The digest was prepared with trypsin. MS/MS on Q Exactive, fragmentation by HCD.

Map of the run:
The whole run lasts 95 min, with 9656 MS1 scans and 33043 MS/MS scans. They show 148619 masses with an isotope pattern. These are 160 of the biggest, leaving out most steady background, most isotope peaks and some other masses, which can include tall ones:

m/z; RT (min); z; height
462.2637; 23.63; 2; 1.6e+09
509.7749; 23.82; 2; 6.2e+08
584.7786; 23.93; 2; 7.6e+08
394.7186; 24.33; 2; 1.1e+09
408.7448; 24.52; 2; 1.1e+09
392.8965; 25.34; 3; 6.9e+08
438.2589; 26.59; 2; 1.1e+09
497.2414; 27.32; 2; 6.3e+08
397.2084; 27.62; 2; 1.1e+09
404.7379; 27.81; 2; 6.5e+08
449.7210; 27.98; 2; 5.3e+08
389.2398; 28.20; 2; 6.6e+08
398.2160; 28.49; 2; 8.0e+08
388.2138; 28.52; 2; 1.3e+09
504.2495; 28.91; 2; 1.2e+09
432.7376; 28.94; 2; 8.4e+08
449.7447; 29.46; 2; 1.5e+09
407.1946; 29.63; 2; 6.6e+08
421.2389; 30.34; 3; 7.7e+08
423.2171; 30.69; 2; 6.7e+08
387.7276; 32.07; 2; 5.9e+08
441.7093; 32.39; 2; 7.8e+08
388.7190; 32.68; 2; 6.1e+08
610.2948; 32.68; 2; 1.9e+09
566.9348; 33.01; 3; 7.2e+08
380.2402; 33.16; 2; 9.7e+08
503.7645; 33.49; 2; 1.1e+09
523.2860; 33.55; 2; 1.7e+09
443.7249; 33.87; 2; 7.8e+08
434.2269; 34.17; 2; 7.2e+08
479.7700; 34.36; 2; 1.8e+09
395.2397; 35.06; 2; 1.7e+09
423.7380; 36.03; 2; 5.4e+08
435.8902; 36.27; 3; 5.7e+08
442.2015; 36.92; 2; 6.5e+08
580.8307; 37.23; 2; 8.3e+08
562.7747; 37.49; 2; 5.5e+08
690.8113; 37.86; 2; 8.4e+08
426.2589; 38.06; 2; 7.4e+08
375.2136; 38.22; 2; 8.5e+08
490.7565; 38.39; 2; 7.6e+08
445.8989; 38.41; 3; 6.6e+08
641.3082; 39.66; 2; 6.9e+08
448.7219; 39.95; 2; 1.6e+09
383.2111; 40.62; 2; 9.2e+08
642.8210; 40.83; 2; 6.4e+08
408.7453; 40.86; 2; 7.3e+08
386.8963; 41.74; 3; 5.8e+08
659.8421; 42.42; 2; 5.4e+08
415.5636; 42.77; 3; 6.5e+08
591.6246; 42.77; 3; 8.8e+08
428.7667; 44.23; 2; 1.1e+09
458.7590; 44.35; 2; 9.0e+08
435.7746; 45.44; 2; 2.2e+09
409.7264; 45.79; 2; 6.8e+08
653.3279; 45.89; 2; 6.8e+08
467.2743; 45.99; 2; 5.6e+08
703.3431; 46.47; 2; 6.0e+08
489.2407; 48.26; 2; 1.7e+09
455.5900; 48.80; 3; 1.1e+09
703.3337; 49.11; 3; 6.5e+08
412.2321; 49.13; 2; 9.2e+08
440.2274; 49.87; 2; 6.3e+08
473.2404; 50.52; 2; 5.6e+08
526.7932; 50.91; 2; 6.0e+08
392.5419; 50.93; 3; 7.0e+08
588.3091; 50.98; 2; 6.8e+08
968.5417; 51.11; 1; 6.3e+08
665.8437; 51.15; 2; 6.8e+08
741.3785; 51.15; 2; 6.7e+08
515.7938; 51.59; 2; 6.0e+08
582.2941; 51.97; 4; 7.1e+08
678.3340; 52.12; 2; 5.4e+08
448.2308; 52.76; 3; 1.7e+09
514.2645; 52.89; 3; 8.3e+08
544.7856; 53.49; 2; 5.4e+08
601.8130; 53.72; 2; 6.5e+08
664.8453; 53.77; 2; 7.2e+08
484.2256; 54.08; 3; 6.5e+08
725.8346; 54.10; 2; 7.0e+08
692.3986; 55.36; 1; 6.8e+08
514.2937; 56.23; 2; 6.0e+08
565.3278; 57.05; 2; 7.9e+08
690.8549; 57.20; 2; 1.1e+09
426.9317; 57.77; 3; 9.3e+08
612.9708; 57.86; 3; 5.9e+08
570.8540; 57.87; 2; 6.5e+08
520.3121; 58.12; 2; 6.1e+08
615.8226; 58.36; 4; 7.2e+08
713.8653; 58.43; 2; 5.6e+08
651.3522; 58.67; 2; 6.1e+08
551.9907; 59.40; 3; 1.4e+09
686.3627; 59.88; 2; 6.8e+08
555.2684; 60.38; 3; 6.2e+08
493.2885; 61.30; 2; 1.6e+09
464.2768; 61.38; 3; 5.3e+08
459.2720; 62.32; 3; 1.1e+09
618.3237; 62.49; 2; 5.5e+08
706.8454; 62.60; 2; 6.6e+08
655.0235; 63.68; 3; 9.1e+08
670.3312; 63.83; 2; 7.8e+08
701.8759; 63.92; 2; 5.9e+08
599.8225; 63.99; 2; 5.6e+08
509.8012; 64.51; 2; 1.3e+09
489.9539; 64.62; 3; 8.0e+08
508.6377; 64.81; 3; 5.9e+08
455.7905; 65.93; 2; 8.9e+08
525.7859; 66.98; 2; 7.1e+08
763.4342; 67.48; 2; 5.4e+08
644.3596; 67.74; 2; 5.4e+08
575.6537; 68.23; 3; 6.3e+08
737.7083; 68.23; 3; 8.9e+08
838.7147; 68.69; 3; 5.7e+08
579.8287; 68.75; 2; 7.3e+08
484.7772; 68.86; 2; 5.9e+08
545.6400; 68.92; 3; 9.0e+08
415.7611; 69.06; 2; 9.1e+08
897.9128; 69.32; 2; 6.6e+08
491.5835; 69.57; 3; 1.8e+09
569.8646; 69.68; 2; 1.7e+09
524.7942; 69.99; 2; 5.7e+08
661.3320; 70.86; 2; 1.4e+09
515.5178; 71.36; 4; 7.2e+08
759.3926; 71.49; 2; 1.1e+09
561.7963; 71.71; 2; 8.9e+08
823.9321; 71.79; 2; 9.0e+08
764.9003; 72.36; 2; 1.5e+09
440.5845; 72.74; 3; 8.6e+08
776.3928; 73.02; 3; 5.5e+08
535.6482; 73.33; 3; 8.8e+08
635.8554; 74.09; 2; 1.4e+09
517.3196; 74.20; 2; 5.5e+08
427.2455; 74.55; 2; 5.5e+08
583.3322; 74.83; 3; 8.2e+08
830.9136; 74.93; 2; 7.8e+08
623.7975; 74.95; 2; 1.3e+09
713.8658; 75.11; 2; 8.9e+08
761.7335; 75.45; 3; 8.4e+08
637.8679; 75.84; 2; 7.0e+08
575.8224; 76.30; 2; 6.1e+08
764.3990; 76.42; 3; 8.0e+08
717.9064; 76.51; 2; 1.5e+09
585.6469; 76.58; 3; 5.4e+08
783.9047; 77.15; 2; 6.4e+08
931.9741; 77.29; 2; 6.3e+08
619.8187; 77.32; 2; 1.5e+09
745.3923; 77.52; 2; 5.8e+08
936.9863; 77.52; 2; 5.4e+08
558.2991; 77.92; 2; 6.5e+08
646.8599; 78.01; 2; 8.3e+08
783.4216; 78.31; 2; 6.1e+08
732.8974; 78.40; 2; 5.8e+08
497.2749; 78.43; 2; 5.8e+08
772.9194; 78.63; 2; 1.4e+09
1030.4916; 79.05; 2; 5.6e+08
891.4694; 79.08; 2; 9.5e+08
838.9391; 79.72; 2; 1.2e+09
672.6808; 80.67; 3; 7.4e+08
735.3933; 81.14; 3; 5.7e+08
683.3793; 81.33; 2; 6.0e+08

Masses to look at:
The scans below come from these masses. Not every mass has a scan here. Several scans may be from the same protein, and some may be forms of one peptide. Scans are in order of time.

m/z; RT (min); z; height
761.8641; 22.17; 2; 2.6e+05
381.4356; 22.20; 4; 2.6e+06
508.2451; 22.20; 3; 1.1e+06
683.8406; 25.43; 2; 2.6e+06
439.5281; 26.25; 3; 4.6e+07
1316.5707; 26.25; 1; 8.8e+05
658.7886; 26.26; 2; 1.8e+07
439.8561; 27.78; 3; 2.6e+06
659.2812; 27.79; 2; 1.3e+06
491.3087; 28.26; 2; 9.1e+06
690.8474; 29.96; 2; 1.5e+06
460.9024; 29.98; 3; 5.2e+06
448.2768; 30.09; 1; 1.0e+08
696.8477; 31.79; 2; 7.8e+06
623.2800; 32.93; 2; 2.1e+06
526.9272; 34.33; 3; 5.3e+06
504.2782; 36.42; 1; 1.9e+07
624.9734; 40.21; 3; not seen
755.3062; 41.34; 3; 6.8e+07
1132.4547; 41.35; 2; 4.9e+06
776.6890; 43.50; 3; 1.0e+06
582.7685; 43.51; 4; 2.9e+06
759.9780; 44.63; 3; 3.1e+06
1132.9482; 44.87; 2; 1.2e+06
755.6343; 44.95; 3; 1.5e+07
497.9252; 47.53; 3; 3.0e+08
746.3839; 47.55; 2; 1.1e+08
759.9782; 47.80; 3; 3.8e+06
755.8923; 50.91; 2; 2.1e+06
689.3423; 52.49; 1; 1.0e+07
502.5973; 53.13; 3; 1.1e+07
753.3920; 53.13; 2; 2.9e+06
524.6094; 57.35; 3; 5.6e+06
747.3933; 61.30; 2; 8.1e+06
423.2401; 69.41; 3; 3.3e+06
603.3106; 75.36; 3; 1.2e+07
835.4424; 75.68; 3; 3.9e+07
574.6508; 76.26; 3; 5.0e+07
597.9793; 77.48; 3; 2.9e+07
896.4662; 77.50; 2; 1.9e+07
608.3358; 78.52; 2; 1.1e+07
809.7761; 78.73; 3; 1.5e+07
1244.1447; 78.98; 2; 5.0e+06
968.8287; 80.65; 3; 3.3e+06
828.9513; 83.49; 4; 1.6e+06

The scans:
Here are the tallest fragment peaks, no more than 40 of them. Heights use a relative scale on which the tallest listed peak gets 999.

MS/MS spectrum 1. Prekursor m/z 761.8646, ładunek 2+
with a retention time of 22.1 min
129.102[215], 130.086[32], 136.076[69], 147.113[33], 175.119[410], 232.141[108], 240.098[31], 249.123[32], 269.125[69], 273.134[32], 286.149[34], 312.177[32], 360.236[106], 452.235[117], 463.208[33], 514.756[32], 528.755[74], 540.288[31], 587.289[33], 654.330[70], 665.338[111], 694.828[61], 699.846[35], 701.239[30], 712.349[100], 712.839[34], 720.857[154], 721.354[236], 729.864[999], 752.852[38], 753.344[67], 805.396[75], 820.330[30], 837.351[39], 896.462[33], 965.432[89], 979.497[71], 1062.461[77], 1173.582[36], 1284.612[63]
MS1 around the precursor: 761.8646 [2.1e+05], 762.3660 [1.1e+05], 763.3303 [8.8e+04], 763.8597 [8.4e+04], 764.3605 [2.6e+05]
Putative peptide: ERGHM(+15.99)LENHVER, 0.90
Explained peaks:
729.864: p-CH4SO++
175.119: y1
965.432: b8-H2O
805.396: b7-CH4SO
979.497: y8-CH4SO
654.330: y5
269.125: b2-NH3
753.344: p-NH3++
1284.612: b11-CH4SO
752.852: p-H2O++
1173.582: y10-CH4SO
286.149: b2
896.462: y7
463.208: b4-NH3
540.288: y4

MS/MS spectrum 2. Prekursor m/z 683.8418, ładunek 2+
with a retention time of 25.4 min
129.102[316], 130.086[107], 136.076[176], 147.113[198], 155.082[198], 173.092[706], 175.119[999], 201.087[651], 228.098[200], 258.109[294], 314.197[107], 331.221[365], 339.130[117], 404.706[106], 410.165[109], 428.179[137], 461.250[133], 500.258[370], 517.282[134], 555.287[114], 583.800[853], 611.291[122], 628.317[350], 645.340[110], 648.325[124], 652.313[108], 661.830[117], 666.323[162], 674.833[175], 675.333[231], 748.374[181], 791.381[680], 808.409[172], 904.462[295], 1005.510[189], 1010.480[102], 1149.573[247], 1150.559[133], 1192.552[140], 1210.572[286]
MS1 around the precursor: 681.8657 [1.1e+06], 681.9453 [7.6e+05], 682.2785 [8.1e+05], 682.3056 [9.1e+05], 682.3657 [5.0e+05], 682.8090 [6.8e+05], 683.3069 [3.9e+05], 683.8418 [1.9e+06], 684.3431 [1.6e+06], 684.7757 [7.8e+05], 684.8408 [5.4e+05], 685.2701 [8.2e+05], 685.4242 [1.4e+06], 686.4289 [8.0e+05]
Putative peptide: no reliable match

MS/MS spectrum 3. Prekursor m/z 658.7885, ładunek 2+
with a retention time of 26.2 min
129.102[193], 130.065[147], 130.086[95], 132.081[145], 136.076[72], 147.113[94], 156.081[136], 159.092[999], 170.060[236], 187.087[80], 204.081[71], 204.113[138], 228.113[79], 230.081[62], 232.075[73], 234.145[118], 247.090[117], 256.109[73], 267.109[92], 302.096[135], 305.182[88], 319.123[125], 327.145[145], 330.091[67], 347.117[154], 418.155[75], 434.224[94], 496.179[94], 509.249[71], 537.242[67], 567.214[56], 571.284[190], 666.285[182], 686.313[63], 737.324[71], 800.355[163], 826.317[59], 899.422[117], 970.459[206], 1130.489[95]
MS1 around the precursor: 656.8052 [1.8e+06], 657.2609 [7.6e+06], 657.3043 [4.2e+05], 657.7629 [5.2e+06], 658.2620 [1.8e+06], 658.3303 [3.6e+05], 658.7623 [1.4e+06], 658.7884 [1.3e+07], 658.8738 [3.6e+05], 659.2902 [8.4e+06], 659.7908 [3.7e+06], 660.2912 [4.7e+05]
Putative peptide: WC(+57.02)AVNDHEASK, 0.99
Explained peaks:
159.092: W immonium
970.459: y9
129.102: y1-H2O
571.284: y5
800.355: y7
347.117: b2
319.123: a2
234.145: y2
899.422: y8
130.086: y1-NH3
1130.489: y10
496.179: int(NDHE)
434.224: y4
147.113: y1
267.109: int(HE)
305.182: y3
418.155: b3
232.075: int(C(+57.02)A)
204.081: int(C(+57.02)A-CO)
686.313: y6

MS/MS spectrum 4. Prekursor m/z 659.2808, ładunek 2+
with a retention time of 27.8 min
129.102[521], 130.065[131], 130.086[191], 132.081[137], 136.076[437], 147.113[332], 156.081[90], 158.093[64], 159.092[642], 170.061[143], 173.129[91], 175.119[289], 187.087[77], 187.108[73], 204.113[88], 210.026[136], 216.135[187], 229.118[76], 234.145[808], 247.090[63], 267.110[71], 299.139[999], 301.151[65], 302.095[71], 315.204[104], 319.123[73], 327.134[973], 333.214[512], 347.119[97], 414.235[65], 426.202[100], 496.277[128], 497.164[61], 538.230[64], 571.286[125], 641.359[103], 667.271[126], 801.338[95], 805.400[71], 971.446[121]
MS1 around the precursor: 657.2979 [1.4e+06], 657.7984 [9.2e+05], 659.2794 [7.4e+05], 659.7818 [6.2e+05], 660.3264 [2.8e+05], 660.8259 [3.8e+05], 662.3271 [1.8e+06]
Against scan 3, this peptide measures about 0.98 Da heavier. The peaks in common include scan 3's b2, y1, y2 and y5. Moved by the same mass: scan 3's y7 to 801.338, y9 to 971.446.
Putative peptide: WC(+57.02)AVN(+0.98)DHEASK, 0.95
Explained peaks:
234.145: y2
159.092: W immonium
129.102: y1-H2O
147.113: y1
130.086: y1-NH3
216.135: y2-H2O
571.286: y5
971.446: y9
347.119: b2
801.338: y7
319.123: a2
497.164: int(N(+0.98)DHE)

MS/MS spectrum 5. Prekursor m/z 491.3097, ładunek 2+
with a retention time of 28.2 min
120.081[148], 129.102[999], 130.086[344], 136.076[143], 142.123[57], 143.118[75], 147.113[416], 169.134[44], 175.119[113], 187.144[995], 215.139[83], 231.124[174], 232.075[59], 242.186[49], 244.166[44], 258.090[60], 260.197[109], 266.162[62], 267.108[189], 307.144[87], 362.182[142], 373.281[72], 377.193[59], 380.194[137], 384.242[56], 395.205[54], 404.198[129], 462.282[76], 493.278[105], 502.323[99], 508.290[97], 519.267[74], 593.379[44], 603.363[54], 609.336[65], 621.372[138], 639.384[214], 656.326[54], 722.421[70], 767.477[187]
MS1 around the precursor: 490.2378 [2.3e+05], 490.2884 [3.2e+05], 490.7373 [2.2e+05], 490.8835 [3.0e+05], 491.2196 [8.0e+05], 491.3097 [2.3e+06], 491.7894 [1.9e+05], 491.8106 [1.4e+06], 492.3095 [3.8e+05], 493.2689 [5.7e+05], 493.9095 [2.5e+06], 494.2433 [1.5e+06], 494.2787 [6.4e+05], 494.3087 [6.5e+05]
Putative peptide: TIKHELLK, 0.99
Explained peaks:
129.102: y1-H2O
187.144: a2
147.113: y1
130.086: y1-NH3
639.384: y5
267.108: int(HE)
767.477: y6
362.182: int(HEL-H2O)
621.372: y5-H2O
380.194: int(HEL)
260.197: y2
493.278: int(HELL)
502.323: y4
508.290: int(IKHE)
215.139: b2
462.282: b4-H2O
373.281: y3
722.421: b6
609.336: b5
266.162: int(KH)
377.193: int(KHE-H2O)
384.242: y6++
395.205: int(KHE)
242.186: y2-H2O

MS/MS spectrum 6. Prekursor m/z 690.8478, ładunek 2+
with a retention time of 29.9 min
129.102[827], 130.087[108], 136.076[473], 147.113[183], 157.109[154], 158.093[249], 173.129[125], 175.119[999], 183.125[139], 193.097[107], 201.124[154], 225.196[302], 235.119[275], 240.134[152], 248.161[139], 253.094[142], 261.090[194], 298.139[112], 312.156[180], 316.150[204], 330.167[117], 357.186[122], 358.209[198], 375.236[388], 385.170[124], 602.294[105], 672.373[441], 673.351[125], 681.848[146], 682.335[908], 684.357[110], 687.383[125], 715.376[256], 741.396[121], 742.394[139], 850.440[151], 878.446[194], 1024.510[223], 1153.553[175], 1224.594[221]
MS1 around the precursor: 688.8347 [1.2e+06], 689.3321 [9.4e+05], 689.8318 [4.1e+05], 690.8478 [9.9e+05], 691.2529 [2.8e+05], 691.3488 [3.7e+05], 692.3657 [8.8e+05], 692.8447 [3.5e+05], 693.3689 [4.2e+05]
Putative peptide: RAEGSTLYQGE(+14.02)R, 0.85
Explained peaks:
175.119: y1
682.335: p-NH3++
136.076: Y immonium
715.376: b7
158.093: y1-NH3
1024.510: y9
1224.594: y11
878.446: b8
1153.553: y10
157.109: y1-H2O
850.440: a8
681.848: p-H2O++
687.383: a7
357.186: b3
602.294: b6

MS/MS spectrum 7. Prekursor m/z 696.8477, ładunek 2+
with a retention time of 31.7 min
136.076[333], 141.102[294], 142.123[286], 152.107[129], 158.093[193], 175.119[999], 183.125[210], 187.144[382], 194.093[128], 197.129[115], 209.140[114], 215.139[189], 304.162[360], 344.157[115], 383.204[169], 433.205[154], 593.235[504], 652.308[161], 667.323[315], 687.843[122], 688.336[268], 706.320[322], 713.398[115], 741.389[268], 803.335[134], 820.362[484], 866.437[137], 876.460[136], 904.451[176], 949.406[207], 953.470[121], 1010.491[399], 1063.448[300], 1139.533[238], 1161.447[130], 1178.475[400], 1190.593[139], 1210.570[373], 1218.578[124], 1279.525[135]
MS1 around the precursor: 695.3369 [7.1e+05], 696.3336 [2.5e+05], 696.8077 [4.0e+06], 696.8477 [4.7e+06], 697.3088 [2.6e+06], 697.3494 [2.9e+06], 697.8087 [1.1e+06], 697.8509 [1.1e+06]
Putative peptide: (+26.02)-RAEGSTLYQGER, 0.90
Explained peaks:
175.119: y1
1010.491: y9
187.144: int(TL-CO)
1210.570: y11
304.162: y2
136.076: Y immonium
688.336: p-NH3++
741.389: b7
1139.533: y10
183.125: b1
158.093: y1-NH3
215.139: int(TL)
904.451: b8
383.204: b3
652.308: y5
866.437: y7
876.460: a8
1218.578: b11
687.843: p-H2O++
953.470: y8
344.157: y3-NH3
713.398: a7
197.129: int(TL-H2O)

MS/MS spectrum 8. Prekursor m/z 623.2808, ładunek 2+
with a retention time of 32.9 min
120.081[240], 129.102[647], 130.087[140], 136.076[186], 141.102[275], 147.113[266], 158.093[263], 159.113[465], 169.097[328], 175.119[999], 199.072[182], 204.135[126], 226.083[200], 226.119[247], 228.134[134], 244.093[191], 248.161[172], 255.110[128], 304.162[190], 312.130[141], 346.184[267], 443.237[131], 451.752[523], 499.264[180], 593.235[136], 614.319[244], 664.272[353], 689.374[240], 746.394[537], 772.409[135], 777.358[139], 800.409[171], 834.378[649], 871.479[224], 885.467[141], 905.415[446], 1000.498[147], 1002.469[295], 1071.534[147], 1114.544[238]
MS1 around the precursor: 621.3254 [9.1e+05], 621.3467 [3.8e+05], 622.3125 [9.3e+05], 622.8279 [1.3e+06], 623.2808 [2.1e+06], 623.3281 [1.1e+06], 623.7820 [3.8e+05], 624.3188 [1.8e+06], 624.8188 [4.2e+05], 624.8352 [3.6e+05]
Putative peptide: ENPAGLAC(+57.02)EER, 0.99
Explained peaks:
175.119: y1
834.378: y7
905.415: y8
664.272: y5
1002.469: y9
158.093: y1-NH3
226.119: int(PAG)
226.083: b2-H2O
244.093: b2
304.162: y2
777.358: y6
593.235: y4

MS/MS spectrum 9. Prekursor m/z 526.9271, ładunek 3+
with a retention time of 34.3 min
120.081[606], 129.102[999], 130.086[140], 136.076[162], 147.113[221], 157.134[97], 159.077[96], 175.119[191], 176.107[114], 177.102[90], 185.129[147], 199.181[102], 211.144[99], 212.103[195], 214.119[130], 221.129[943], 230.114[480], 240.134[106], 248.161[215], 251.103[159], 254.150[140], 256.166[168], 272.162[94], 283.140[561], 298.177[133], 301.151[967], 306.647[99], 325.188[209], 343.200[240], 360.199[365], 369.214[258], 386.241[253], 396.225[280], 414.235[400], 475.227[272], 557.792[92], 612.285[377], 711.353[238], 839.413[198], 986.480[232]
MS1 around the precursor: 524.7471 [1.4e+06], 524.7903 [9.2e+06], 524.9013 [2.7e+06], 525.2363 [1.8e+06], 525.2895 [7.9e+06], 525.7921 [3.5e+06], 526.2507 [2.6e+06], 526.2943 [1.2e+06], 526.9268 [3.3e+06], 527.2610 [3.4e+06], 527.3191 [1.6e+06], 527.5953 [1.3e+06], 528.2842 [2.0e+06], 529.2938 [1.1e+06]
Putative peptide: TFSEKFQVHDANR, 0.99
Explained peaks:
221.129: a2
120.081: F immonium
612.285: y5
360.199: y3
475.227: y4
711.353: y6
986.480: y8
839.413: y7
175.119: y1
306.647: y5++
557.792: y9++

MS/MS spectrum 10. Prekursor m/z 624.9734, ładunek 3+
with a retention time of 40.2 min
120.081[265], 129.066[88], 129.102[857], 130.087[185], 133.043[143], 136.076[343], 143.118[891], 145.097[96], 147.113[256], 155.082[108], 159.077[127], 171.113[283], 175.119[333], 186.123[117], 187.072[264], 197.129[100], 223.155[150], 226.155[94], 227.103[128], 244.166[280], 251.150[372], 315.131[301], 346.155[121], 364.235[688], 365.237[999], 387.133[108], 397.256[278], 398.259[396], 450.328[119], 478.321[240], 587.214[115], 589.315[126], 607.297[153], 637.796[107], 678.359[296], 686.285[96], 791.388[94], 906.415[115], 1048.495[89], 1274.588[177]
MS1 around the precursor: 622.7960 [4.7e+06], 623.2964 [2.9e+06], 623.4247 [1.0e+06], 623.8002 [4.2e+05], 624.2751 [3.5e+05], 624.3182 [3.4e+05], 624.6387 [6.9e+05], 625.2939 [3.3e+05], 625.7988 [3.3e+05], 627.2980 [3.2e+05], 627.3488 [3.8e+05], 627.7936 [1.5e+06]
Putative peptide: AVGEQLPEC(+57.02)EAVC(+57.02)GKPK with an M+1 precursor, 0.90
Explained peaks:
143.118: a2
129.102: y1-H2O
315.131: int(GEQ)
171.113: b2
244.166: y2
147.113: y1
130.087: y1-NH3
1274.588: y11
133.043: C(cam) immonium
589.315: y5
346.155: int(C(+57.02)GK)
587.214: int(PEC(+57.02)EA)
387.133: int(PEC(+57.02))
637.796: y11++
686.285: int(PEC(+57.02)EAV)
226.155: y2-H2O
1048.495: y9

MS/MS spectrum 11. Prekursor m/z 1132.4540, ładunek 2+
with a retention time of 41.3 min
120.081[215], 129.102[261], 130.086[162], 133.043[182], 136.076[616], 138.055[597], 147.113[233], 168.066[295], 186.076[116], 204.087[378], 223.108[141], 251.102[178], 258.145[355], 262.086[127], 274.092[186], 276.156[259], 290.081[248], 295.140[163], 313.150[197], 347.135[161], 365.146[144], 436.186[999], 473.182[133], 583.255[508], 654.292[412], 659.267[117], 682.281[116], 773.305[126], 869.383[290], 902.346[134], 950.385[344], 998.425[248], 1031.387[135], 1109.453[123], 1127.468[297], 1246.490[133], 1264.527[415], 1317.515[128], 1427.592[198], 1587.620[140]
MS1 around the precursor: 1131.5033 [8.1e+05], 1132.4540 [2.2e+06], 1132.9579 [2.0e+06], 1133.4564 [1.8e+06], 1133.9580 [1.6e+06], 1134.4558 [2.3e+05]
Putative peptide: YSNPTNC(+57.02)YHEESQAFC(+57.02)EK, 0.99
Explained peaks:
436.186: y3
136.076: Y immonium
583.255: y4
1264.527: y10
654.292: y5
258.145: y2-H2O
950.385: y15++
1127.468: y9
869.383: y7
129.102: y1-H2O
276.156: y2
998.425: y8
290.081: int(C(+57.02)E)
147.113: y1
120.081: F immonium
1427.592: y11
313.150: int(NPT)
133.043: C(cam) immonium
251.102: b2
295.140: int(NPT-H2O)
130.086: y1-NH3
347.135: b3-H2O
365.146: b3
223.108: a2
1587.620: y12
473.182: int(PTNC(+57.02))
262.086: int(C(+57.02)E-CO)
773.305: int(PTNC(+57.02)YH)
1109.453: y9-H2O

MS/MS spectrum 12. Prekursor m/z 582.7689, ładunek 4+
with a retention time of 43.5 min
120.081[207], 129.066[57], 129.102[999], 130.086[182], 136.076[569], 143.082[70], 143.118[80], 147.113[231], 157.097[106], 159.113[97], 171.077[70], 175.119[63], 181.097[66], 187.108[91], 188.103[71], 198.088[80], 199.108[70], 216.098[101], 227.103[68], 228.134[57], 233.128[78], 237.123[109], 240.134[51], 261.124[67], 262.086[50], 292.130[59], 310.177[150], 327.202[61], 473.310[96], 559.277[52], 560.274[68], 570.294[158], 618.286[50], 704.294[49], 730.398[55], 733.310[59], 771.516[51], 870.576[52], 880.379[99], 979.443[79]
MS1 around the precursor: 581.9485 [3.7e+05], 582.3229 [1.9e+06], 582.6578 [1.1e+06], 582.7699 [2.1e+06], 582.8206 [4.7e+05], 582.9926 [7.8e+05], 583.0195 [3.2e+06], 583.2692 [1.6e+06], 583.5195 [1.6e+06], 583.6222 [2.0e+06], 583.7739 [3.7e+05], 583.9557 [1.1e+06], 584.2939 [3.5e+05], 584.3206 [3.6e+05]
Putative peptide: GVNTYQAGIQYHC(+57.02)HEPYYK, 0.90
Explained peaks:
129.102: a2
136.076: Y immonium
147.113: y1
130.086: y1-NH3
570.294: y4
310.177: y2
237.123: y3++
157.097: b2
216.098: int(NT)
198.088: int(NT-H2O)
233.128: int(PY-CO)
188.103: int(NT-CO)
199.108: int(EP-CO)
227.103: int(EP)
261.124: int(PY)
292.130: int(YQ)
129.066: int(AG)
704.294: y10-NH3++

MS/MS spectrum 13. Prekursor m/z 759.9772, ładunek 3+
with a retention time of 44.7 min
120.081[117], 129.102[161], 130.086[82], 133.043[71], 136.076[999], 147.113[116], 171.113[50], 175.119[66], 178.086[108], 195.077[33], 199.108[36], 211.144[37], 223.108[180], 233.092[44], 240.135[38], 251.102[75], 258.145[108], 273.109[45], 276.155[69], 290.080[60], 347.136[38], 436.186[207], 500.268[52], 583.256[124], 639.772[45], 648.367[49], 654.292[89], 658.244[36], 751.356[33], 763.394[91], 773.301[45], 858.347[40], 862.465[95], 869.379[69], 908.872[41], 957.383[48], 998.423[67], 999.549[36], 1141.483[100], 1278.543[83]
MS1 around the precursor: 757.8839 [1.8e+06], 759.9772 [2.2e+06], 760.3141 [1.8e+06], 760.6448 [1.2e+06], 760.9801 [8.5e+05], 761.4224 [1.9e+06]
Against scan 11, the neutral mass is about 14.02 Da heavier. The peaks in common include scan 11's b2, y1, y2, y3, y4, y5, y7 and y8. Shifted by that mass, divided by the ion's charge: that scan's y9 to 1141.483, y10 to 1278.543, y15++ to 957.383.
Putative peptide: YSNPTNC(+57.02)YHE(+14.02)ESQAFC(+57.02)EK, 0.85
Explained peaks:
136.076: Y immonium
436.186: y3
223.108: a2
129.102: y1-H2O
583.256: y4
120.081: F immonium
147.113: y1
258.145: y2-H2O
1141.483: y9
654.292: y5
1278.543: y10
130.086: y1-NH3
251.102: b2
133.043: C(cam) immonium
276.155: y2
869.379: y7
998.423: y8
290.080: int(C(+57.02)E)
171.113: int(PT-CO)
957.383: y15++
773.301: int(PTNC(+57.02)YH)
273.109: int(E(+14.02)E)
639.772: y10++
233.092: b2-H2O
908.872: y14++
858.347: y13++
347.136: b3-H2O
199.108: int(PT)

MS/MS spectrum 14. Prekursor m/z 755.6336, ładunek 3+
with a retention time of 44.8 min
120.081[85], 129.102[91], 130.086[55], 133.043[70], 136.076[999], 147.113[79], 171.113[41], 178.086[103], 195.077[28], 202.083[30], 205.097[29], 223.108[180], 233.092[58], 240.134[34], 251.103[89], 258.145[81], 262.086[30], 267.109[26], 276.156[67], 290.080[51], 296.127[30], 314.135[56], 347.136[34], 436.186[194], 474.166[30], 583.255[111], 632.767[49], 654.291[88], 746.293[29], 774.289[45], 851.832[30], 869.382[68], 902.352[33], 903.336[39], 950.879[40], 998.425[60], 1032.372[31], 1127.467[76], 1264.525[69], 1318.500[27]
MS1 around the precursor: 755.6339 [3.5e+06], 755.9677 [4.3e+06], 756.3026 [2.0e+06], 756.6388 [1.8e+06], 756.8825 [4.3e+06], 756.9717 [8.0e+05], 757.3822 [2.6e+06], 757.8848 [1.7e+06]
Against scan 11, the neutral mass is about 0.99 Da heavier. The peaks in common include that scan's y2, y3, y4, y5, y7, y8, y9 and y10. Shifted by that mass, divided by the ion's charge: that scan's y15++ to 950.879.
Putative peptide: YSNPTN(+0.98)C(+57.02)YHEESQAFC(+57.02)EK, 0.95
Explained peaks:
136.076: Y immonium
436.186: y3
223.108: a2
583.255: y4
129.102: y1-H2O
251.103: b2
654.291: y5
120.081: F immonium
258.145: y2-H2O
147.113: y1
1127.467: y9
133.043: C(cam) immonium
1264.525: y10
869.382: y7
276.156: y2
998.425: y8
233.092: b2-H2O
314.135: int(PTN(+0.98))
130.086: y1-NH3
290.080: int(C(+57.02)E)
632.767: y10++
774.289: int(PTN(+0.98)C(+57.02)YH)
950.879: y15++
347.136: b3-H2O
902.352: y14++
202.083: int(SN)
474.166: int(PTN(+0.98)C(+57.02))
262.086: int(C(+57.02)E-CO)
851.832: y13++
267.109: int(HE)

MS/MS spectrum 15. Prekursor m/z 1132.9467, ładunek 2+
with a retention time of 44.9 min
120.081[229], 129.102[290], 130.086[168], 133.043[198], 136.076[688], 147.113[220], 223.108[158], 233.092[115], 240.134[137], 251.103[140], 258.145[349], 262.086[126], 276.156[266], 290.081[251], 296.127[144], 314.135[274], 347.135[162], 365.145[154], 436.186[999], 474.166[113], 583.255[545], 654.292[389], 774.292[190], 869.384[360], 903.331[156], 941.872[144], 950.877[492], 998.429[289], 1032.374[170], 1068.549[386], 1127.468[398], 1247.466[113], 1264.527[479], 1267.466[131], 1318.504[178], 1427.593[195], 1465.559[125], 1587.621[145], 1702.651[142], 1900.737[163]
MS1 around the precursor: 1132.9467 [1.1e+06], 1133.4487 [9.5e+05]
The same neutral mass as scan 14, in a different charge state and at about the same time. The peaks in common include that scan's y3, y4, y5, y7, y8, y9, y10 and y15++.
Putative peptide: YSNPTN(+0.98)C(+57.02)YHEESQAFC(+57.02)EK, 0.99
Explained peaks:
436.186: y3
136.076: Y immonium
583.255: y4
950.877: y15++
1264.527: y10
1127.468: y9
654.292: y5
869.384: y7
258.145: y2-H2O
129.102: y1-H2O
998.429: y8
314.135: int(PTN(+0.98))
276.156: y2
290.081: int(C(+57.02)E)
120.081: F immonium
147.113: y1
133.043: C(cam) immonium
1427.593: y11
774.292: int(PTN(+0.98)C(+57.02)YH)
130.086: y1-NH3
1900.737: y15
347.135: b3-H2O
223.108: a2
365.145: b3
1587.621: y12
296.127: int(PTN(+0.98)-H2O)
941.872: y15-H2O++
1702.651: y13
251.103: b2
1267.466: b10
262.086: int(C(+57.02)E-CO)
233.092: b2-H2O
474.166: int(PTN(+0.98)C(+57.02))

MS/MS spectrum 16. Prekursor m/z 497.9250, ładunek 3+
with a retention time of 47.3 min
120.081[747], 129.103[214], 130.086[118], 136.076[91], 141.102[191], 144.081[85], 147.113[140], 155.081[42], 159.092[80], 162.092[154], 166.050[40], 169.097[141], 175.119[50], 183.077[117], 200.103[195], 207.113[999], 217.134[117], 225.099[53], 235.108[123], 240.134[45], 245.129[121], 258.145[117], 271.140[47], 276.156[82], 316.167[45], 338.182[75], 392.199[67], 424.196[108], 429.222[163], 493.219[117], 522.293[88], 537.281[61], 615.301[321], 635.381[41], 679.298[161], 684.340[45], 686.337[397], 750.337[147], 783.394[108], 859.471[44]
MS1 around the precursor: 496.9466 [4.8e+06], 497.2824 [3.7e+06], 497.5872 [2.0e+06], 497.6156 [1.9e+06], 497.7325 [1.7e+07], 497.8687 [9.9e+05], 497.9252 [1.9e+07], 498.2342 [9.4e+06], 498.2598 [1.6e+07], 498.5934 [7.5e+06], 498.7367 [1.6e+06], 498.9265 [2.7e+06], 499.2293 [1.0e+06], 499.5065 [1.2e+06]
Putative peptide: SFAQAQSHIFVEK, 0.99
Explained peaks:
207.113: a2
120.081: F immonium
129.103: y1-H2O
200.103: int(AQ)
147.113: y1
235.108: b2
130.086: y1-NH3
258.145: y2-H2O
424.196: int(AQSH)
522.293: y4
276.156: y2
338.182: int(SHI)
225.099: int(SH)
271.140: int(AQA)
859.471: y7
635.381: y5

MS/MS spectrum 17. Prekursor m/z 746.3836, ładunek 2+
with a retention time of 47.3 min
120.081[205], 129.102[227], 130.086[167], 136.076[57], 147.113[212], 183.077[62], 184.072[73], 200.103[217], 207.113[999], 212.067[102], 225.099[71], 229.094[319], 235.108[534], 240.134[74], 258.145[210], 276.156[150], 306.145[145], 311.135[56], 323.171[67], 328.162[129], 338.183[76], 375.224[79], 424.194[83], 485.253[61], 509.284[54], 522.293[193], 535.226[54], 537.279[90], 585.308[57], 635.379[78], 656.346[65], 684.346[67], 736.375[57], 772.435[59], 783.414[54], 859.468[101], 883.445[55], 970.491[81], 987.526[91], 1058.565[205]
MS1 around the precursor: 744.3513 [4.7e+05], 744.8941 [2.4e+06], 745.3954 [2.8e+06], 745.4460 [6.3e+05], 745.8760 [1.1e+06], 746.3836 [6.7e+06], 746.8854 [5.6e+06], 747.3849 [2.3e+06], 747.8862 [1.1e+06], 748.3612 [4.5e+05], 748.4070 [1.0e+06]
The same neutral mass as scan 16, at another charge and at about the same time. The peaks in common include that scan's b2, y1, y2, y4, y5 and y7.
Putative peptide: SFAQAQSHIFVEK, 0.99
Explained peaks:
207.113: a2
235.108: b2
129.102: y1-H2O
200.103: int(AQ)
147.113: y1
258.145: y2-H2O
120.081: F immonium
1058.565: y9
522.293: y4
130.086: y1-NH3
276.156: y2
306.145: b3
328.162: int(QAQ)
859.468: y7
987.526: y8
424.194: int(AQSH)
375.224: y3
635.379: y5
338.183: int(SHI)
225.099: int(SH)
485.253: int(SHIF)
772.435: y6
585.308: y10-NH3++

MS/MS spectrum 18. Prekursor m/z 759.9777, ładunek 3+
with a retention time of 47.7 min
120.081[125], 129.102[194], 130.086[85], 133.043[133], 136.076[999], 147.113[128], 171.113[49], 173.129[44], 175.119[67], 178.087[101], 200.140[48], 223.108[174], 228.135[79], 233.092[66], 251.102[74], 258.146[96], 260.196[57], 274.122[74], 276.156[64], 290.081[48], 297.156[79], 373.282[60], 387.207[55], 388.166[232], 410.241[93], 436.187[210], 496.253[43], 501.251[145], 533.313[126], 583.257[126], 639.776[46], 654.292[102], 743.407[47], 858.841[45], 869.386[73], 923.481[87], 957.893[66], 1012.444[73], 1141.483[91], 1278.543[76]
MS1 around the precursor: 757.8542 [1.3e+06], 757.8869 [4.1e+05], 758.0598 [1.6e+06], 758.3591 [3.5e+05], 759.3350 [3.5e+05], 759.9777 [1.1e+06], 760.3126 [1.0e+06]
The same precursor as scan 13, but 3 min later. A modification may sit on another residue here, which would move the fragments between the two sites. The peaks in common include that scan's y2, y3, y4, y5, y7, y9, y10 and y10++.
Putative peptide: YSNPTNC(+57.02)YHEE(+14.02)SQAFC(+57.02)EK, 0.85; YSNPTNC(+57.02)YHE(+14.02)ESQAFC(+57.02)EK, 0.05
The peaks do not settle the modification site.
Explained peaks for the first candidate:
136.076: Y immonium
436.187: y3
129.102: y1-H2O
223.108: a2
133.043: C(cam) immonium
147.113: y1
583.257: y4
120.081: F immonium
654.292: y5
258.146: y2-H2O
1141.483: y9
130.086: y1-NH3
1278.543: y10
251.102: b2
869.386: y7
1012.444: y8
233.092: b2-H2O
276.156: y2
290.081: int(C(+57.02)E)
639.776: y10++

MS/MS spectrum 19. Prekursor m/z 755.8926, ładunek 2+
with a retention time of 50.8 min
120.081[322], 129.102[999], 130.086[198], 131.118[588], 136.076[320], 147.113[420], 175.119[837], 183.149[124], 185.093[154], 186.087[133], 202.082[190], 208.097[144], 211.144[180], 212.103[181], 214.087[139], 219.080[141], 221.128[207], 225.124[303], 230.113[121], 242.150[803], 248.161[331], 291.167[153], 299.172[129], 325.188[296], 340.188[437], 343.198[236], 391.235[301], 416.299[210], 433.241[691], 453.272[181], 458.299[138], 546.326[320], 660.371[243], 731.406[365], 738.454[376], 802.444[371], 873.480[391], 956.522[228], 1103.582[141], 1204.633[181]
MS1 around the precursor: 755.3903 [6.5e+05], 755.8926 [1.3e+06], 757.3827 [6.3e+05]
Putative peptide: IQTFM(+15.99)AAANIGQTK with an M+1 precursor, 0.99
Explained peaks:
129.102: y1-H2O
242.150: b2
433.241: y4
147.113: y1
873.480: y9
802.444: y8
731.406: y7
248.161: y2
120.081: F immonium
546.326: y5
225.124: b2-NH3
325.188: b3-H2O
660.371: y6
343.198: b3
956.522: y10-CH4SO
130.086: y1-NH3
1204.633: y12-CH4SO
212.103: int(QT-H2O)
219.080: int(M(+15.99)A)
1103.582: y11-CH4SO
186.087: int(AN)
299.172: int(ANI)
230.113: int(QT)

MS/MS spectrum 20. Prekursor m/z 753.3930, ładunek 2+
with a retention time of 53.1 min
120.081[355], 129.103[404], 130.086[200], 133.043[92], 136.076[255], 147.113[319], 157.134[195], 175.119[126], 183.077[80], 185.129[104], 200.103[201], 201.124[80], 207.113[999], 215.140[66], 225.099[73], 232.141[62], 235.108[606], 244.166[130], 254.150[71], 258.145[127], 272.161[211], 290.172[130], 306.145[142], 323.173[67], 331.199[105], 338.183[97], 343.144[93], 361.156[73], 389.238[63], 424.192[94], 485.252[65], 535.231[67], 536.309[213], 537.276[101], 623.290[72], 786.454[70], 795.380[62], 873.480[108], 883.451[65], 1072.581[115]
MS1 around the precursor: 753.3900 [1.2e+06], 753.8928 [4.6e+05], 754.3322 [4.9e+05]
Compared with scan 16, this peptide measures about 14.02 Da heavier. Recurring here: scan 16's b2 and y1. Moved by the same mass: scan 16's y2 to 290.172, y4 to 536.309, y7 to 873.480.
Putative peptide: SFAQAQSHIFVE(+14.02)K, 0.90
Explained peaks:
207.113: a2
235.108: b2
129.103: y1-H2O
120.081: F immonium
147.113: y1
536.309: y4
272.161: y2-H2O
200.103: int(AQ)
130.086: y1-NH3
306.145: b3
290.172: y2
1072.581: y9
873.480: y7
338.183: int(SHI)
424.192: int(AQSH)
225.099: int(SH)
786.454: y6
485.252: int(SHIF)
389.238: y3

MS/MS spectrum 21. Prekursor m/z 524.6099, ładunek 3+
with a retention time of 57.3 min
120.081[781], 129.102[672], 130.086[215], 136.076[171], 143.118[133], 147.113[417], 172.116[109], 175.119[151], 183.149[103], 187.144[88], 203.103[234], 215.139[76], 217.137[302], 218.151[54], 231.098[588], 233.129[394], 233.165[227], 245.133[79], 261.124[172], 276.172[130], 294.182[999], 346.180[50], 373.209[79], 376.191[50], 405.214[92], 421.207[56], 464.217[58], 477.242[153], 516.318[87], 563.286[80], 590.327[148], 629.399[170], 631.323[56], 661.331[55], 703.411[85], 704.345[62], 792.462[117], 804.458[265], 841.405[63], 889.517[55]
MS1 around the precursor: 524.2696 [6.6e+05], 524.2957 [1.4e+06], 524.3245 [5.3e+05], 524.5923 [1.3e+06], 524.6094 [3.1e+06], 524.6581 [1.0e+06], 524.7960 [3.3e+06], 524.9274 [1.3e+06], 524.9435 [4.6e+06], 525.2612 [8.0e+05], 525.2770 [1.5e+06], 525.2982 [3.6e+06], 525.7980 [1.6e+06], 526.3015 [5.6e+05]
Putative peptide: VTFGLSRNTTAEFK with an M+1 precursor, 0.30
Explained peaks:
294.182: y2
120.081: F immonium
129.102: y1-H2O
147.113: y1
130.086: y1-NH3
477.242: y4-NH3
276.172: y2-H2O
405.214: b4
704.345: b13-NH3++
Further peaks fit a co-eluting peptide: MITLITGGSR (2+), giving y1 175.119, b2 245.133, b3 346.180, y4 376.191, y6 590.327, y7 703.411, y8 804.458

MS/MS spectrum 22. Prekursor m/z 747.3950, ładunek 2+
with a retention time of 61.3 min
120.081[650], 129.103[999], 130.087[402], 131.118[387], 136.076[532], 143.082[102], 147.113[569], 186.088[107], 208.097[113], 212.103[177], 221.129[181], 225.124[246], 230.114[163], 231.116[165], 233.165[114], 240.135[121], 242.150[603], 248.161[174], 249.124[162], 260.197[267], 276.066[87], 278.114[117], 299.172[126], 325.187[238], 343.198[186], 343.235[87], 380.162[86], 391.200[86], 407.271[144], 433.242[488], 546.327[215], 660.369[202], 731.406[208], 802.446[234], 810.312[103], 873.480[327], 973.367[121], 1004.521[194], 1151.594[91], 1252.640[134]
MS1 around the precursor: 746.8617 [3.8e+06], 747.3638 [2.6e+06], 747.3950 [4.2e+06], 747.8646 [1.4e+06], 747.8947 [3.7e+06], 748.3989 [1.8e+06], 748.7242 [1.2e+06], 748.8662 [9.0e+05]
Putative peptide: IQTFMAAANIGQTK, 0.99
Explained peaks:
129.103: y1-H2O
120.081: F immonium
242.150: b2
147.113: y1
433.242: y4
130.087: y1-NH3
873.480: y9
225.124: b2-NH3
325.187: b3-H2O
802.446: y8
546.327: y5
731.406: y7
660.369: y6
1004.521: y10
343.198: b3
221.129: int(TF-CO)
212.103: int(QT-H2O)
248.161: y2
230.114: int(QT)
249.124: int(TF)
1252.640: y12
299.172: int(ANI)
186.088: int(AN)
143.082: int(AA)
1151.594: y11
380.162: int(TFM)

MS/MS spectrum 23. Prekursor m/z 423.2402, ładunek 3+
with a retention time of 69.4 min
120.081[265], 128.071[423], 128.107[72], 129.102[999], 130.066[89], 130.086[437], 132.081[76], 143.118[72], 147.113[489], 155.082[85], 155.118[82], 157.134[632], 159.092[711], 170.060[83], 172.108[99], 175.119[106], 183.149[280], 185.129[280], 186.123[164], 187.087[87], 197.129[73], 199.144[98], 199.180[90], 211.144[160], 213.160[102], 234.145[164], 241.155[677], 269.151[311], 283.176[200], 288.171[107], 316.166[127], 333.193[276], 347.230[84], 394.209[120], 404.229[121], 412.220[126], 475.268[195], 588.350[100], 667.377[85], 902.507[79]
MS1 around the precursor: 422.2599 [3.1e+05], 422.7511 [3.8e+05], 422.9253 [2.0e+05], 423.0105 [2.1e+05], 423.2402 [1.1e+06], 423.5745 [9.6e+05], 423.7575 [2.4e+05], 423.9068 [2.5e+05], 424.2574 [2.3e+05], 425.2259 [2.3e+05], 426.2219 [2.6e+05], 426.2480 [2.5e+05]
Putative peptide: none found

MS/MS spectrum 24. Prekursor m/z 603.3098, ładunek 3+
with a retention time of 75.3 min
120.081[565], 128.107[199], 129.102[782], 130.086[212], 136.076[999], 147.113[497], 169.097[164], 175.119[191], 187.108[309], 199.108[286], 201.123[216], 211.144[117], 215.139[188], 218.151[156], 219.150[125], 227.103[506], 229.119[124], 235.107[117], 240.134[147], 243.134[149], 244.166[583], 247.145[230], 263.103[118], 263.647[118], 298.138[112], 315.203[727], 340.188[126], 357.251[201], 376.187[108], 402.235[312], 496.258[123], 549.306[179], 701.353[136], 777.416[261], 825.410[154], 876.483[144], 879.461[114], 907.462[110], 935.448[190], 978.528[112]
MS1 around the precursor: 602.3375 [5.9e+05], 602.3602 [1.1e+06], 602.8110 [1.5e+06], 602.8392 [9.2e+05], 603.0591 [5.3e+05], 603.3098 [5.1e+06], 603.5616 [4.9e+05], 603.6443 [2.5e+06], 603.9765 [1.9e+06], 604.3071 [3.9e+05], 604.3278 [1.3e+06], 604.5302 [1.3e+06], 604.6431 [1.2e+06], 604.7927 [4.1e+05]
Putative peptide: EKLEDM(+15.99)GLVDLFSPAK, 0.90
Explained peaks:
129.102: y1-H2O
315.203: y3
120.081: F immonium
147.113: y1
402.235: y4
777.416: y7
201.123: y2-NH3
130.086: y1-NH3
549.306: y5
218.151: y2
240.134: b2-H2O
876.483: y8
376.187: int(DLF)

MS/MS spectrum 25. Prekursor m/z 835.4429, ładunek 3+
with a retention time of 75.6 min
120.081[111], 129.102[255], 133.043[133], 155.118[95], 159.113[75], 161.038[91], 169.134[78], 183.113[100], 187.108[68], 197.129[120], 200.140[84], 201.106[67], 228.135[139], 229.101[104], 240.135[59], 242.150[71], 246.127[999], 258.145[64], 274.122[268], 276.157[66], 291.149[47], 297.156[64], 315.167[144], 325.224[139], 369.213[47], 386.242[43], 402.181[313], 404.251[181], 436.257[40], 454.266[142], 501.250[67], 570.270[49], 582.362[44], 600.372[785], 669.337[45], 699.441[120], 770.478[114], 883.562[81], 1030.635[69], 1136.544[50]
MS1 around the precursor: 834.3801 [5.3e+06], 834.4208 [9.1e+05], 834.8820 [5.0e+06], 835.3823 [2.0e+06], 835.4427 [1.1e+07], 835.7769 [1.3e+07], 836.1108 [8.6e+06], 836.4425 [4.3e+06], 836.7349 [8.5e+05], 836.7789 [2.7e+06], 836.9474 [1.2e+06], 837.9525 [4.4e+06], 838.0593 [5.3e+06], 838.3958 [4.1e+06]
Putative peptide: C(+57.02)IQVSVQLEDSSQFLAVPVKEK, 0.90
Explained peaks:
246.127: a2
600.372: y5
402.181: b3
274.122: b2
129.102: y1-H2O
404.251: y3
315.167: int(QVS)
454.266: int(PVKE)
228.135: int(QV)
325.224: int(PVK)
133.043: a1
197.129: int(VP)
699.441: y6
770.478: y7
120.081: F immonium
200.140: int(QV-CO)
883.562: y8
169.134: int(VP-CO)
159.113: int(VS-CO)
242.150: int(IQ)
1030.635: y9
187.108: int(VS)
501.250: b4
276.157: y2
297.156: int(QVS-H2O)
258.145: y2-H2O
570.270: b5-H2O
669.337: b6-H2O
582.362: y5-H2O
386.242: y3-H2O

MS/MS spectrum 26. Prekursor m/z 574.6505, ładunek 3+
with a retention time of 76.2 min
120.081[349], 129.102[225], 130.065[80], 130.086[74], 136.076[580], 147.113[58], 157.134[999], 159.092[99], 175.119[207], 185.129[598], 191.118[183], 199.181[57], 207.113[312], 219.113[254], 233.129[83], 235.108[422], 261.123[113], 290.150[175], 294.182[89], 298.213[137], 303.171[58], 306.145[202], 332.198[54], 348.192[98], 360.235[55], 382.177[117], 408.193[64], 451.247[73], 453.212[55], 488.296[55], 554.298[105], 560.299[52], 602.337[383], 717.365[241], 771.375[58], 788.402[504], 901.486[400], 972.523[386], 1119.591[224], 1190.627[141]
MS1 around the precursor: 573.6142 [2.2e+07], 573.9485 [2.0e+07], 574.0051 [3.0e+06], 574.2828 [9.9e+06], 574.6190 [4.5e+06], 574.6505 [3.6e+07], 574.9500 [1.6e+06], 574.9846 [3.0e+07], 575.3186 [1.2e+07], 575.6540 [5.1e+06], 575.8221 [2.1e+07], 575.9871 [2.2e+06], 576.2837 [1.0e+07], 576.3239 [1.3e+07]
Putative peptide: ALLAYAFALADNQGKR, 0.99
Explained peaks:
157.134: a2
185.129: b2
136.076: Y immonium
788.402: y7
235.108: int(AY)
901.486: y8
972.523: y9
602.337: y5
120.081: F immonium
207.113: int(AY-CO)
219.113: int(AF)
717.365: y6
1119.591: y10
175.119: y1
306.145: int(AYA)
191.118: int(AF-CO)
290.150: int(AFA)
1190.627: y11
298.213: b3
382.177: int(YAF)
348.192: int(LAY)
451.247: y8++
771.375: y7-NH3
488.296: y4
360.235: y3
453.212: int(AYAF)
332.198: int(FAL)
560.299: y10++

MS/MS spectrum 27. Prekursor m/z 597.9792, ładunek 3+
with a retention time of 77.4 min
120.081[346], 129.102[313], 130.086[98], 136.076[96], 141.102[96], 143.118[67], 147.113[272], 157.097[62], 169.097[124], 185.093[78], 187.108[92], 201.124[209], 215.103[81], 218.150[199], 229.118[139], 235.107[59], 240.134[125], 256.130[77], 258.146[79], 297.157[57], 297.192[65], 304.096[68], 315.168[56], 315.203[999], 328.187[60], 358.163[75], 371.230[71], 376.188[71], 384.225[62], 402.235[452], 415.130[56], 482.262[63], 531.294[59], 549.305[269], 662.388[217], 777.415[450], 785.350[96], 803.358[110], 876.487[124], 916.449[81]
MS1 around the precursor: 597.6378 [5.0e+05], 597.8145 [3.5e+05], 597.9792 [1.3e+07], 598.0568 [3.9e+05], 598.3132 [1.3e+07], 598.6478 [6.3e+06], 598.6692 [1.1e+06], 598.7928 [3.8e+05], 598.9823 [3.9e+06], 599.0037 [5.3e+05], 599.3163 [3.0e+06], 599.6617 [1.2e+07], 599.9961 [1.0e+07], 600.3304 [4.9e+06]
Against scan 24, the neutral mass is about 15.99 Da lighter. Recurring here: scan 24's y1, y2, y3, y4, y5, y7 and y8.
Putative peptide: EKLEDMGLVDLFSPAK, 0.99
Explained peaks:
315.203: y3
402.235: y4
777.415: y7
120.081: F immonium
129.102: y1-H2O
147.113: y1
549.305: y5
662.388: y6
201.124: y2-NH3
218.150: y2
229.118: int(DL)
240.134: b2-H2O
169.097: int(PA)
876.487: y8
803.358: b7
130.086: y1-NH3
141.102: int(PA-CO)
785.350: b7-H2O
187.108: int(VD-CO)
916.449: b8
215.103: int(VD)
258.146: b2
185.093: int(SP)
256.130: int(SPA)
358.163: int(LED)
376.188: int(DLF)
371.230: b3
304.096: int(DMG)
297.192: y3-H2O
482.262: b4-H2O
384.225: y4-H2O
157.097: int(SP-CO)
328.187: int(LVD)
531.294: y5-H2O
235.107: int(FS)

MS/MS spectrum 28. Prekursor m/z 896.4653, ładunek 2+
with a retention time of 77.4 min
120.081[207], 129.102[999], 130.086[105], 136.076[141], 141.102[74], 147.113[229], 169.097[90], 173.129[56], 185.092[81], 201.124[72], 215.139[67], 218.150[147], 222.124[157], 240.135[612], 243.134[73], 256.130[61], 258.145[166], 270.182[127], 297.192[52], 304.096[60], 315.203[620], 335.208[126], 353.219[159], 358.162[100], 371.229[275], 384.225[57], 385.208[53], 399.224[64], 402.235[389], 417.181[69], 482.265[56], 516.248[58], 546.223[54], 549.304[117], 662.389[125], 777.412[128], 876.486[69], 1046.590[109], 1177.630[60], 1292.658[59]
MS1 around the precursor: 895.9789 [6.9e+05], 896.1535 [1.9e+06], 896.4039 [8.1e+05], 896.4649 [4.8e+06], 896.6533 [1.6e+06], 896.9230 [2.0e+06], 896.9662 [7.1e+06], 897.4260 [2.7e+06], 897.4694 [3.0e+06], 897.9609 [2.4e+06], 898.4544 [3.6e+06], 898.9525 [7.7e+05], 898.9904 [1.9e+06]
Same neutral mass as scan 27, at another charge and at about the same time. Recurring here: that scan's y1, y2, y3, y4, y5, y6, y7 and y8.
Putative peptide: EKLEDMGLVDLFSPAK, 0.99
Explained peaks:
129.102: y1-H2O
315.203: y3
240.135: b2-H2O
402.235: y4
371.229: b3
147.113: y1
120.081: F immonium
258.145: b2
353.219: b3-H2O
218.150: y2
777.412: y7
270.182: int(GLV)
662.389: y6
549.304: y5
1046.590: y10
130.086: y1-NH3
358.162: int(LED)
169.097: int(PA)
185.092: int(SP)
141.102: int(PA-CO)
243.134: int(LE)
201.124: y2-NH3
876.486: y8
417.181: int(DMGL)
215.139: int(LE-CO)
256.130: int(SPA)
1177.630: y11
304.096: int(DMG)
1292.658: y12
384.225: y4-H2O
482.265: b4-H2O
385.208: y4-NH3
297.192: y3-H2O

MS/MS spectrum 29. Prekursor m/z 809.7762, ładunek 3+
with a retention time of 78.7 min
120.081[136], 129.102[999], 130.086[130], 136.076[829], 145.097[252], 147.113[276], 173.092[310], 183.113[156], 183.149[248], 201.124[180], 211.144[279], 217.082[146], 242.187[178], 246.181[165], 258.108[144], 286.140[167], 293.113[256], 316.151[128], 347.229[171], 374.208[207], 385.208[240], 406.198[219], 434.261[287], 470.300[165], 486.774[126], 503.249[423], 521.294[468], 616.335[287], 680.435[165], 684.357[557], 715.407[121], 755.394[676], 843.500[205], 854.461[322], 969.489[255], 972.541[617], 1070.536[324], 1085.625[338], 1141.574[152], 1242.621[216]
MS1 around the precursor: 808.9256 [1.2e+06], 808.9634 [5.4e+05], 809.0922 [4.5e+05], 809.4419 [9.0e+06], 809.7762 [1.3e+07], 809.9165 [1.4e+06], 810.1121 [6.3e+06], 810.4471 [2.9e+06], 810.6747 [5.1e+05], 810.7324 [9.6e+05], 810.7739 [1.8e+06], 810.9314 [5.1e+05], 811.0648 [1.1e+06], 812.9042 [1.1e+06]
Putative peptide: IKVEPLYELVTATDVAYSSTVK with an M+1 precursor, 0.99
Explained peaks:
129.102: y1-H2O
136.076: Y immonium
755.394: y7
972.541: b8
684.357: y6
521.294: y5
503.249: int(EPLY)
1085.625: b9
1070.536: y10
854.461: y8
173.092: int(TA)
616.335: int(PLYEL)
434.261: y4
211.144: int(PL)
147.113: y1
293.113: int(YE)
969.489: y9
145.097: int(TA-CO)
183.149: int(PL-CO)
406.198: int(LYE)
1242.621: y12
374.208: int(PLY)
843.500: b7
201.124: int(VT)
242.187: b2
347.229: y3
286.140: int(DVA)
246.181: y2
470.300: b4
680.435: b6
183.113: int(VT-H2O)
1141.574: y11
217.082: int(TD)
130.086: y1-NH3
316.151: int(TDV)
486.774: b8++
715.407: int(PLYELV)

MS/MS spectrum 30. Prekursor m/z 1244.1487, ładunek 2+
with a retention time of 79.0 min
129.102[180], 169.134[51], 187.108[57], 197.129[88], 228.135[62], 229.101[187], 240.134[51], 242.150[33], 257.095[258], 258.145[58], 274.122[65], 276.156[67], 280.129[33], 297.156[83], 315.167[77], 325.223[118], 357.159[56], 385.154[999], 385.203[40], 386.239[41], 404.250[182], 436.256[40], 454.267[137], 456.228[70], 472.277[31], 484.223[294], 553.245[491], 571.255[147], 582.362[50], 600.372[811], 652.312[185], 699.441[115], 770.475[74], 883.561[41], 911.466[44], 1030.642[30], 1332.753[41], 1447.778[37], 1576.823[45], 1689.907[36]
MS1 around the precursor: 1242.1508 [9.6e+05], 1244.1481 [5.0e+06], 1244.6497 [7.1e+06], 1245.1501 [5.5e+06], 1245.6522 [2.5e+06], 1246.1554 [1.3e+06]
Against scan 25, this peptide measures about 17.02 Da lighter. The peaks in common include that scan's y2, y3, y5, y6, y7 and y8. Moved by the same mass: scan 25's b2 to 257.095, b3 to 385.154, b4 to 484.223.
Putative peptide: C(+39.99)IQVSVQLEDSSQFLAVPVKEK, 0.75
Explained peaks:
385.154: b3
600.372: y5
553.245: b5-H2O
484.223: b4
257.095: b2
229.101: a2
652.312: b6-H2O
404.250: y3
129.102: y1-H2O
571.255: b5
454.267: int(PVKE)
325.223: int(PVK)
699.441: y6
197.129: int(VP)
297.156: int(QVS-H2O)
315.167: int(QVS)
770.475: y7
456.228: a4
276.156: y2
228.135: int(QV)
258.145: y2-H2O
187.108: int(VS)
357.159: a3
169.134: int(VP-CO)
582.362: y5-H2O
1576.823: y14
911.466: b8
386.239: y3-H2O
883.561: y8
1332.753: y12
1447.778: y13
1689.907: y15
242.150: int(IQ)

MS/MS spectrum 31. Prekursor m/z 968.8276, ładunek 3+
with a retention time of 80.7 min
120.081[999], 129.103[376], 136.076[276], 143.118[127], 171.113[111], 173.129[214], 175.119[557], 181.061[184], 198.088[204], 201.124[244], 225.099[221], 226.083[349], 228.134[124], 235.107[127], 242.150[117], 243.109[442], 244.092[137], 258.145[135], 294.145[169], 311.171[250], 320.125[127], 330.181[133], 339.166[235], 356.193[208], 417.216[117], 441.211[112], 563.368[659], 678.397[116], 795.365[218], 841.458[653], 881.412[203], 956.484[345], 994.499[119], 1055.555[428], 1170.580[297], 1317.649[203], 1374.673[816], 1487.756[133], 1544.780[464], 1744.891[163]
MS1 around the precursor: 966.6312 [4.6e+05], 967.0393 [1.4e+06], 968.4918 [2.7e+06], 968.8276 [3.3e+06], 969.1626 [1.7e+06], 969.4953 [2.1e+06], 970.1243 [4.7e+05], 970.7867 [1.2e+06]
Putative peptide: QNIQDNVSLFSLGIGFDVDYDFLKR with an M+1 precursor, 0.99
Explained peaks:
120.081: F immonium
1374.673: y11
563.368: y4
841.458: y6
175.119: y1
1544.780: y13
243.109: b2
1055.555: y8
226.083: b2-NH3
956.484: y7
1170.580: y9
136.076: Y immonium
201.124: int(SL)
339.166: b3-NH3
225.099: b2-H2O
795.365: b7-NH3
173.129: int(SL-CO)
356.193: b3
881.412: b8-H2O
1317.649: y10
1744.891: y15
244.092: int(QD)
258.145: int(SLG)
1487.756: y12
235.107: int(FS)
320.125: int(GFD)
143.118: int(LG-CO)
228.134: int(NI)
994.499: b9-H2O
242.150: int(IQ)
678.397: y5
171.113: int(LG)

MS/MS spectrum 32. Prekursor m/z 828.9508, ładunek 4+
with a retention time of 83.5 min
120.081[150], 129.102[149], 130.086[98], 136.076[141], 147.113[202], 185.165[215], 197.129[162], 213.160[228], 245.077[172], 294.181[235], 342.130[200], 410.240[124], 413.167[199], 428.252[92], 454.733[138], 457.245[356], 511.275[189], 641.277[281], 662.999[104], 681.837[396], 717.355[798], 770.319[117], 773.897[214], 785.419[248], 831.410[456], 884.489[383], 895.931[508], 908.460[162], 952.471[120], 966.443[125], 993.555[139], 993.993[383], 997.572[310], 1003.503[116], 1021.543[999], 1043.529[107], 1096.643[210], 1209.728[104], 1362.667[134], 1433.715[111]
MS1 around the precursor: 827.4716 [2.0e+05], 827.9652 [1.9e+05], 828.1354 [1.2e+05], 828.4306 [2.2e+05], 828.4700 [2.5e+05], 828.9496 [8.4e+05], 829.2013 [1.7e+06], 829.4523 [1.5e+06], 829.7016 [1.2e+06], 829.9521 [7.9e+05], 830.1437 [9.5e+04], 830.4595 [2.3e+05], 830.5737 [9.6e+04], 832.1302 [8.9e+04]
Putative peptide: TEGHIRDVLPEDAIDELTVLVLVNTIYFK, 0.99
Explained peaks:
1021.543: b9
717.355: b13++
895.931: b16++
831.410: b15++
681.837: b12++
993.993: b18-H2O++
884.489: y7
457.245: y3
997.572: y8
641.277: int(PEDAID)
785.419: y6
294.181: y2
213.160: int(VL)
185.165: int(VL-CO)
773.897: b14++
1096.643: y9
147.113: y1
342.130: int(PED)
413.167: int(PEDA)
511.275: b9++
245.077: int(ED)
908.460: b8
120.081: F immonium
129.102: y1-H2O
136.076: Y immonium
993.555: a9
454.733: b8++
1362.667: b12
952.471: b17++
1433.715: b13
1043.529: b19-H2O++
1209.728: y10
130.086: y1-NH3
428.252: int(LVNT)

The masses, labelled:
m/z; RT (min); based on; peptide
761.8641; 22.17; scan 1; ERGHM(+15.99)LENHVER
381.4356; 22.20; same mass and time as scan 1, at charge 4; ERGHM(+15.99)LENHVER
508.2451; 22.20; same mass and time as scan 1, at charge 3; ERGHM(+15.99)LENHVER
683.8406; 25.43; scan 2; unassigned
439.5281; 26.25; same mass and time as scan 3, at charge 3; WC(+57.02)AVNDHEASK
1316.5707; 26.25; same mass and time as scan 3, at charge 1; WC(+57.02)AVNDHEASK
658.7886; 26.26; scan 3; WC(+57.02)AVNDHEASK
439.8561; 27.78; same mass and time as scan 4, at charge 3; WC(+57.02)AVN(+0.98)DHEASK
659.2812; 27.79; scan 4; WC(+57.02)AVN(+0.98)DHEASK
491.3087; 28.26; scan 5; TIKHELLK
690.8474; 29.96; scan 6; RAEGSTLYQGE(+14.02)R
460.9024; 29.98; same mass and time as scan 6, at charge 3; RAEGSTLYQGE(+14.02)R
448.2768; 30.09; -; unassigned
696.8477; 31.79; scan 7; (+26.02)-RAEGSTLYQGER
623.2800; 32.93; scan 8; ENPAGLAC(+57.02)EER
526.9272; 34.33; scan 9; TFSEKFQVHDANR
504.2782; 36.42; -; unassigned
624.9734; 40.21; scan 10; AVGEQLPEC(+57.02)EAVC(+57.02)GKPK with an M+1 precursor
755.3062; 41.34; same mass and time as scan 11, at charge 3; YSNPTNC(+57.02)YHEESQAFC(+57.02)EK
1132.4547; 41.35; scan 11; YSNPTNC(+57.02)YHEESQAFC(+57.02)EK
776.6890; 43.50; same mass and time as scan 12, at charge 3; GVNTYQAGIQYHC(+57.02)HEPYYK
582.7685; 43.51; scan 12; GVNTYQAGIQYHC(+57.02)HEPYYK
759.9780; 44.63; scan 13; YSNPTNC(+57.02)YHE(+14.02)ESQAFC(+57.02)EK
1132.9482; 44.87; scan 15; YSNPTN(+0.98)C(+57.02)YHEESQAFC(+57.02)EK
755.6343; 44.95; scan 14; YSNPTN(+0.98)C(+57.02)YHEESQAFC(+57.02)EK
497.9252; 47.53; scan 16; SFAQAQSHIFVEK
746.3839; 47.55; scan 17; SFAQAQSHIFVEK
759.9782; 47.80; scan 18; YSNPTNC(+57.02)YHEE(+14.02)SQAFC(+57.02)EK (site uncertain)
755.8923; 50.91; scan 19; IQTFM(+15.99)AAANIGQTK with an M+1 precursor
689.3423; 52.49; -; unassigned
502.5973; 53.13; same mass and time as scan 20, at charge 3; SFAQAQSHIFVE(+14.02)K
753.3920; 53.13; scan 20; SFAQAQSHIFVE(+14.02)K
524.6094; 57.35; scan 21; VTFGLSRNTTAEFK with an M+1 precursor (only a guess)
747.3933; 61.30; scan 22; IQTFMAAANIGQTK
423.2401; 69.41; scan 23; unassigned
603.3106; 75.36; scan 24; EKLEDM(+15.99)GLVDLFSPAK
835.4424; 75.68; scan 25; C(+57.02)IQVSVQLEDSSQFLAVPVKEK
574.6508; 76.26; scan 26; ALLAYAFALADNQGKR
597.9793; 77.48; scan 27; EKLEDMGLVDLFSPAK
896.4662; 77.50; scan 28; EKLEDMGLVDLFSPAK
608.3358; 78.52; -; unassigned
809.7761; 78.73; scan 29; IKVEPLYELVTATDVAYSSTVK with an M+1 precursor
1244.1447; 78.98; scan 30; C(+39.99)IQVSVQLEDSSQFLAVPVKEK (uncertain)
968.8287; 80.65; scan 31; QNIQDNVSLFSLGIGFDVDYDFLKR with an M+1 precursor
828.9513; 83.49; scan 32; TEGHIRDVLPEDAIDELTVLVLVNTIYFK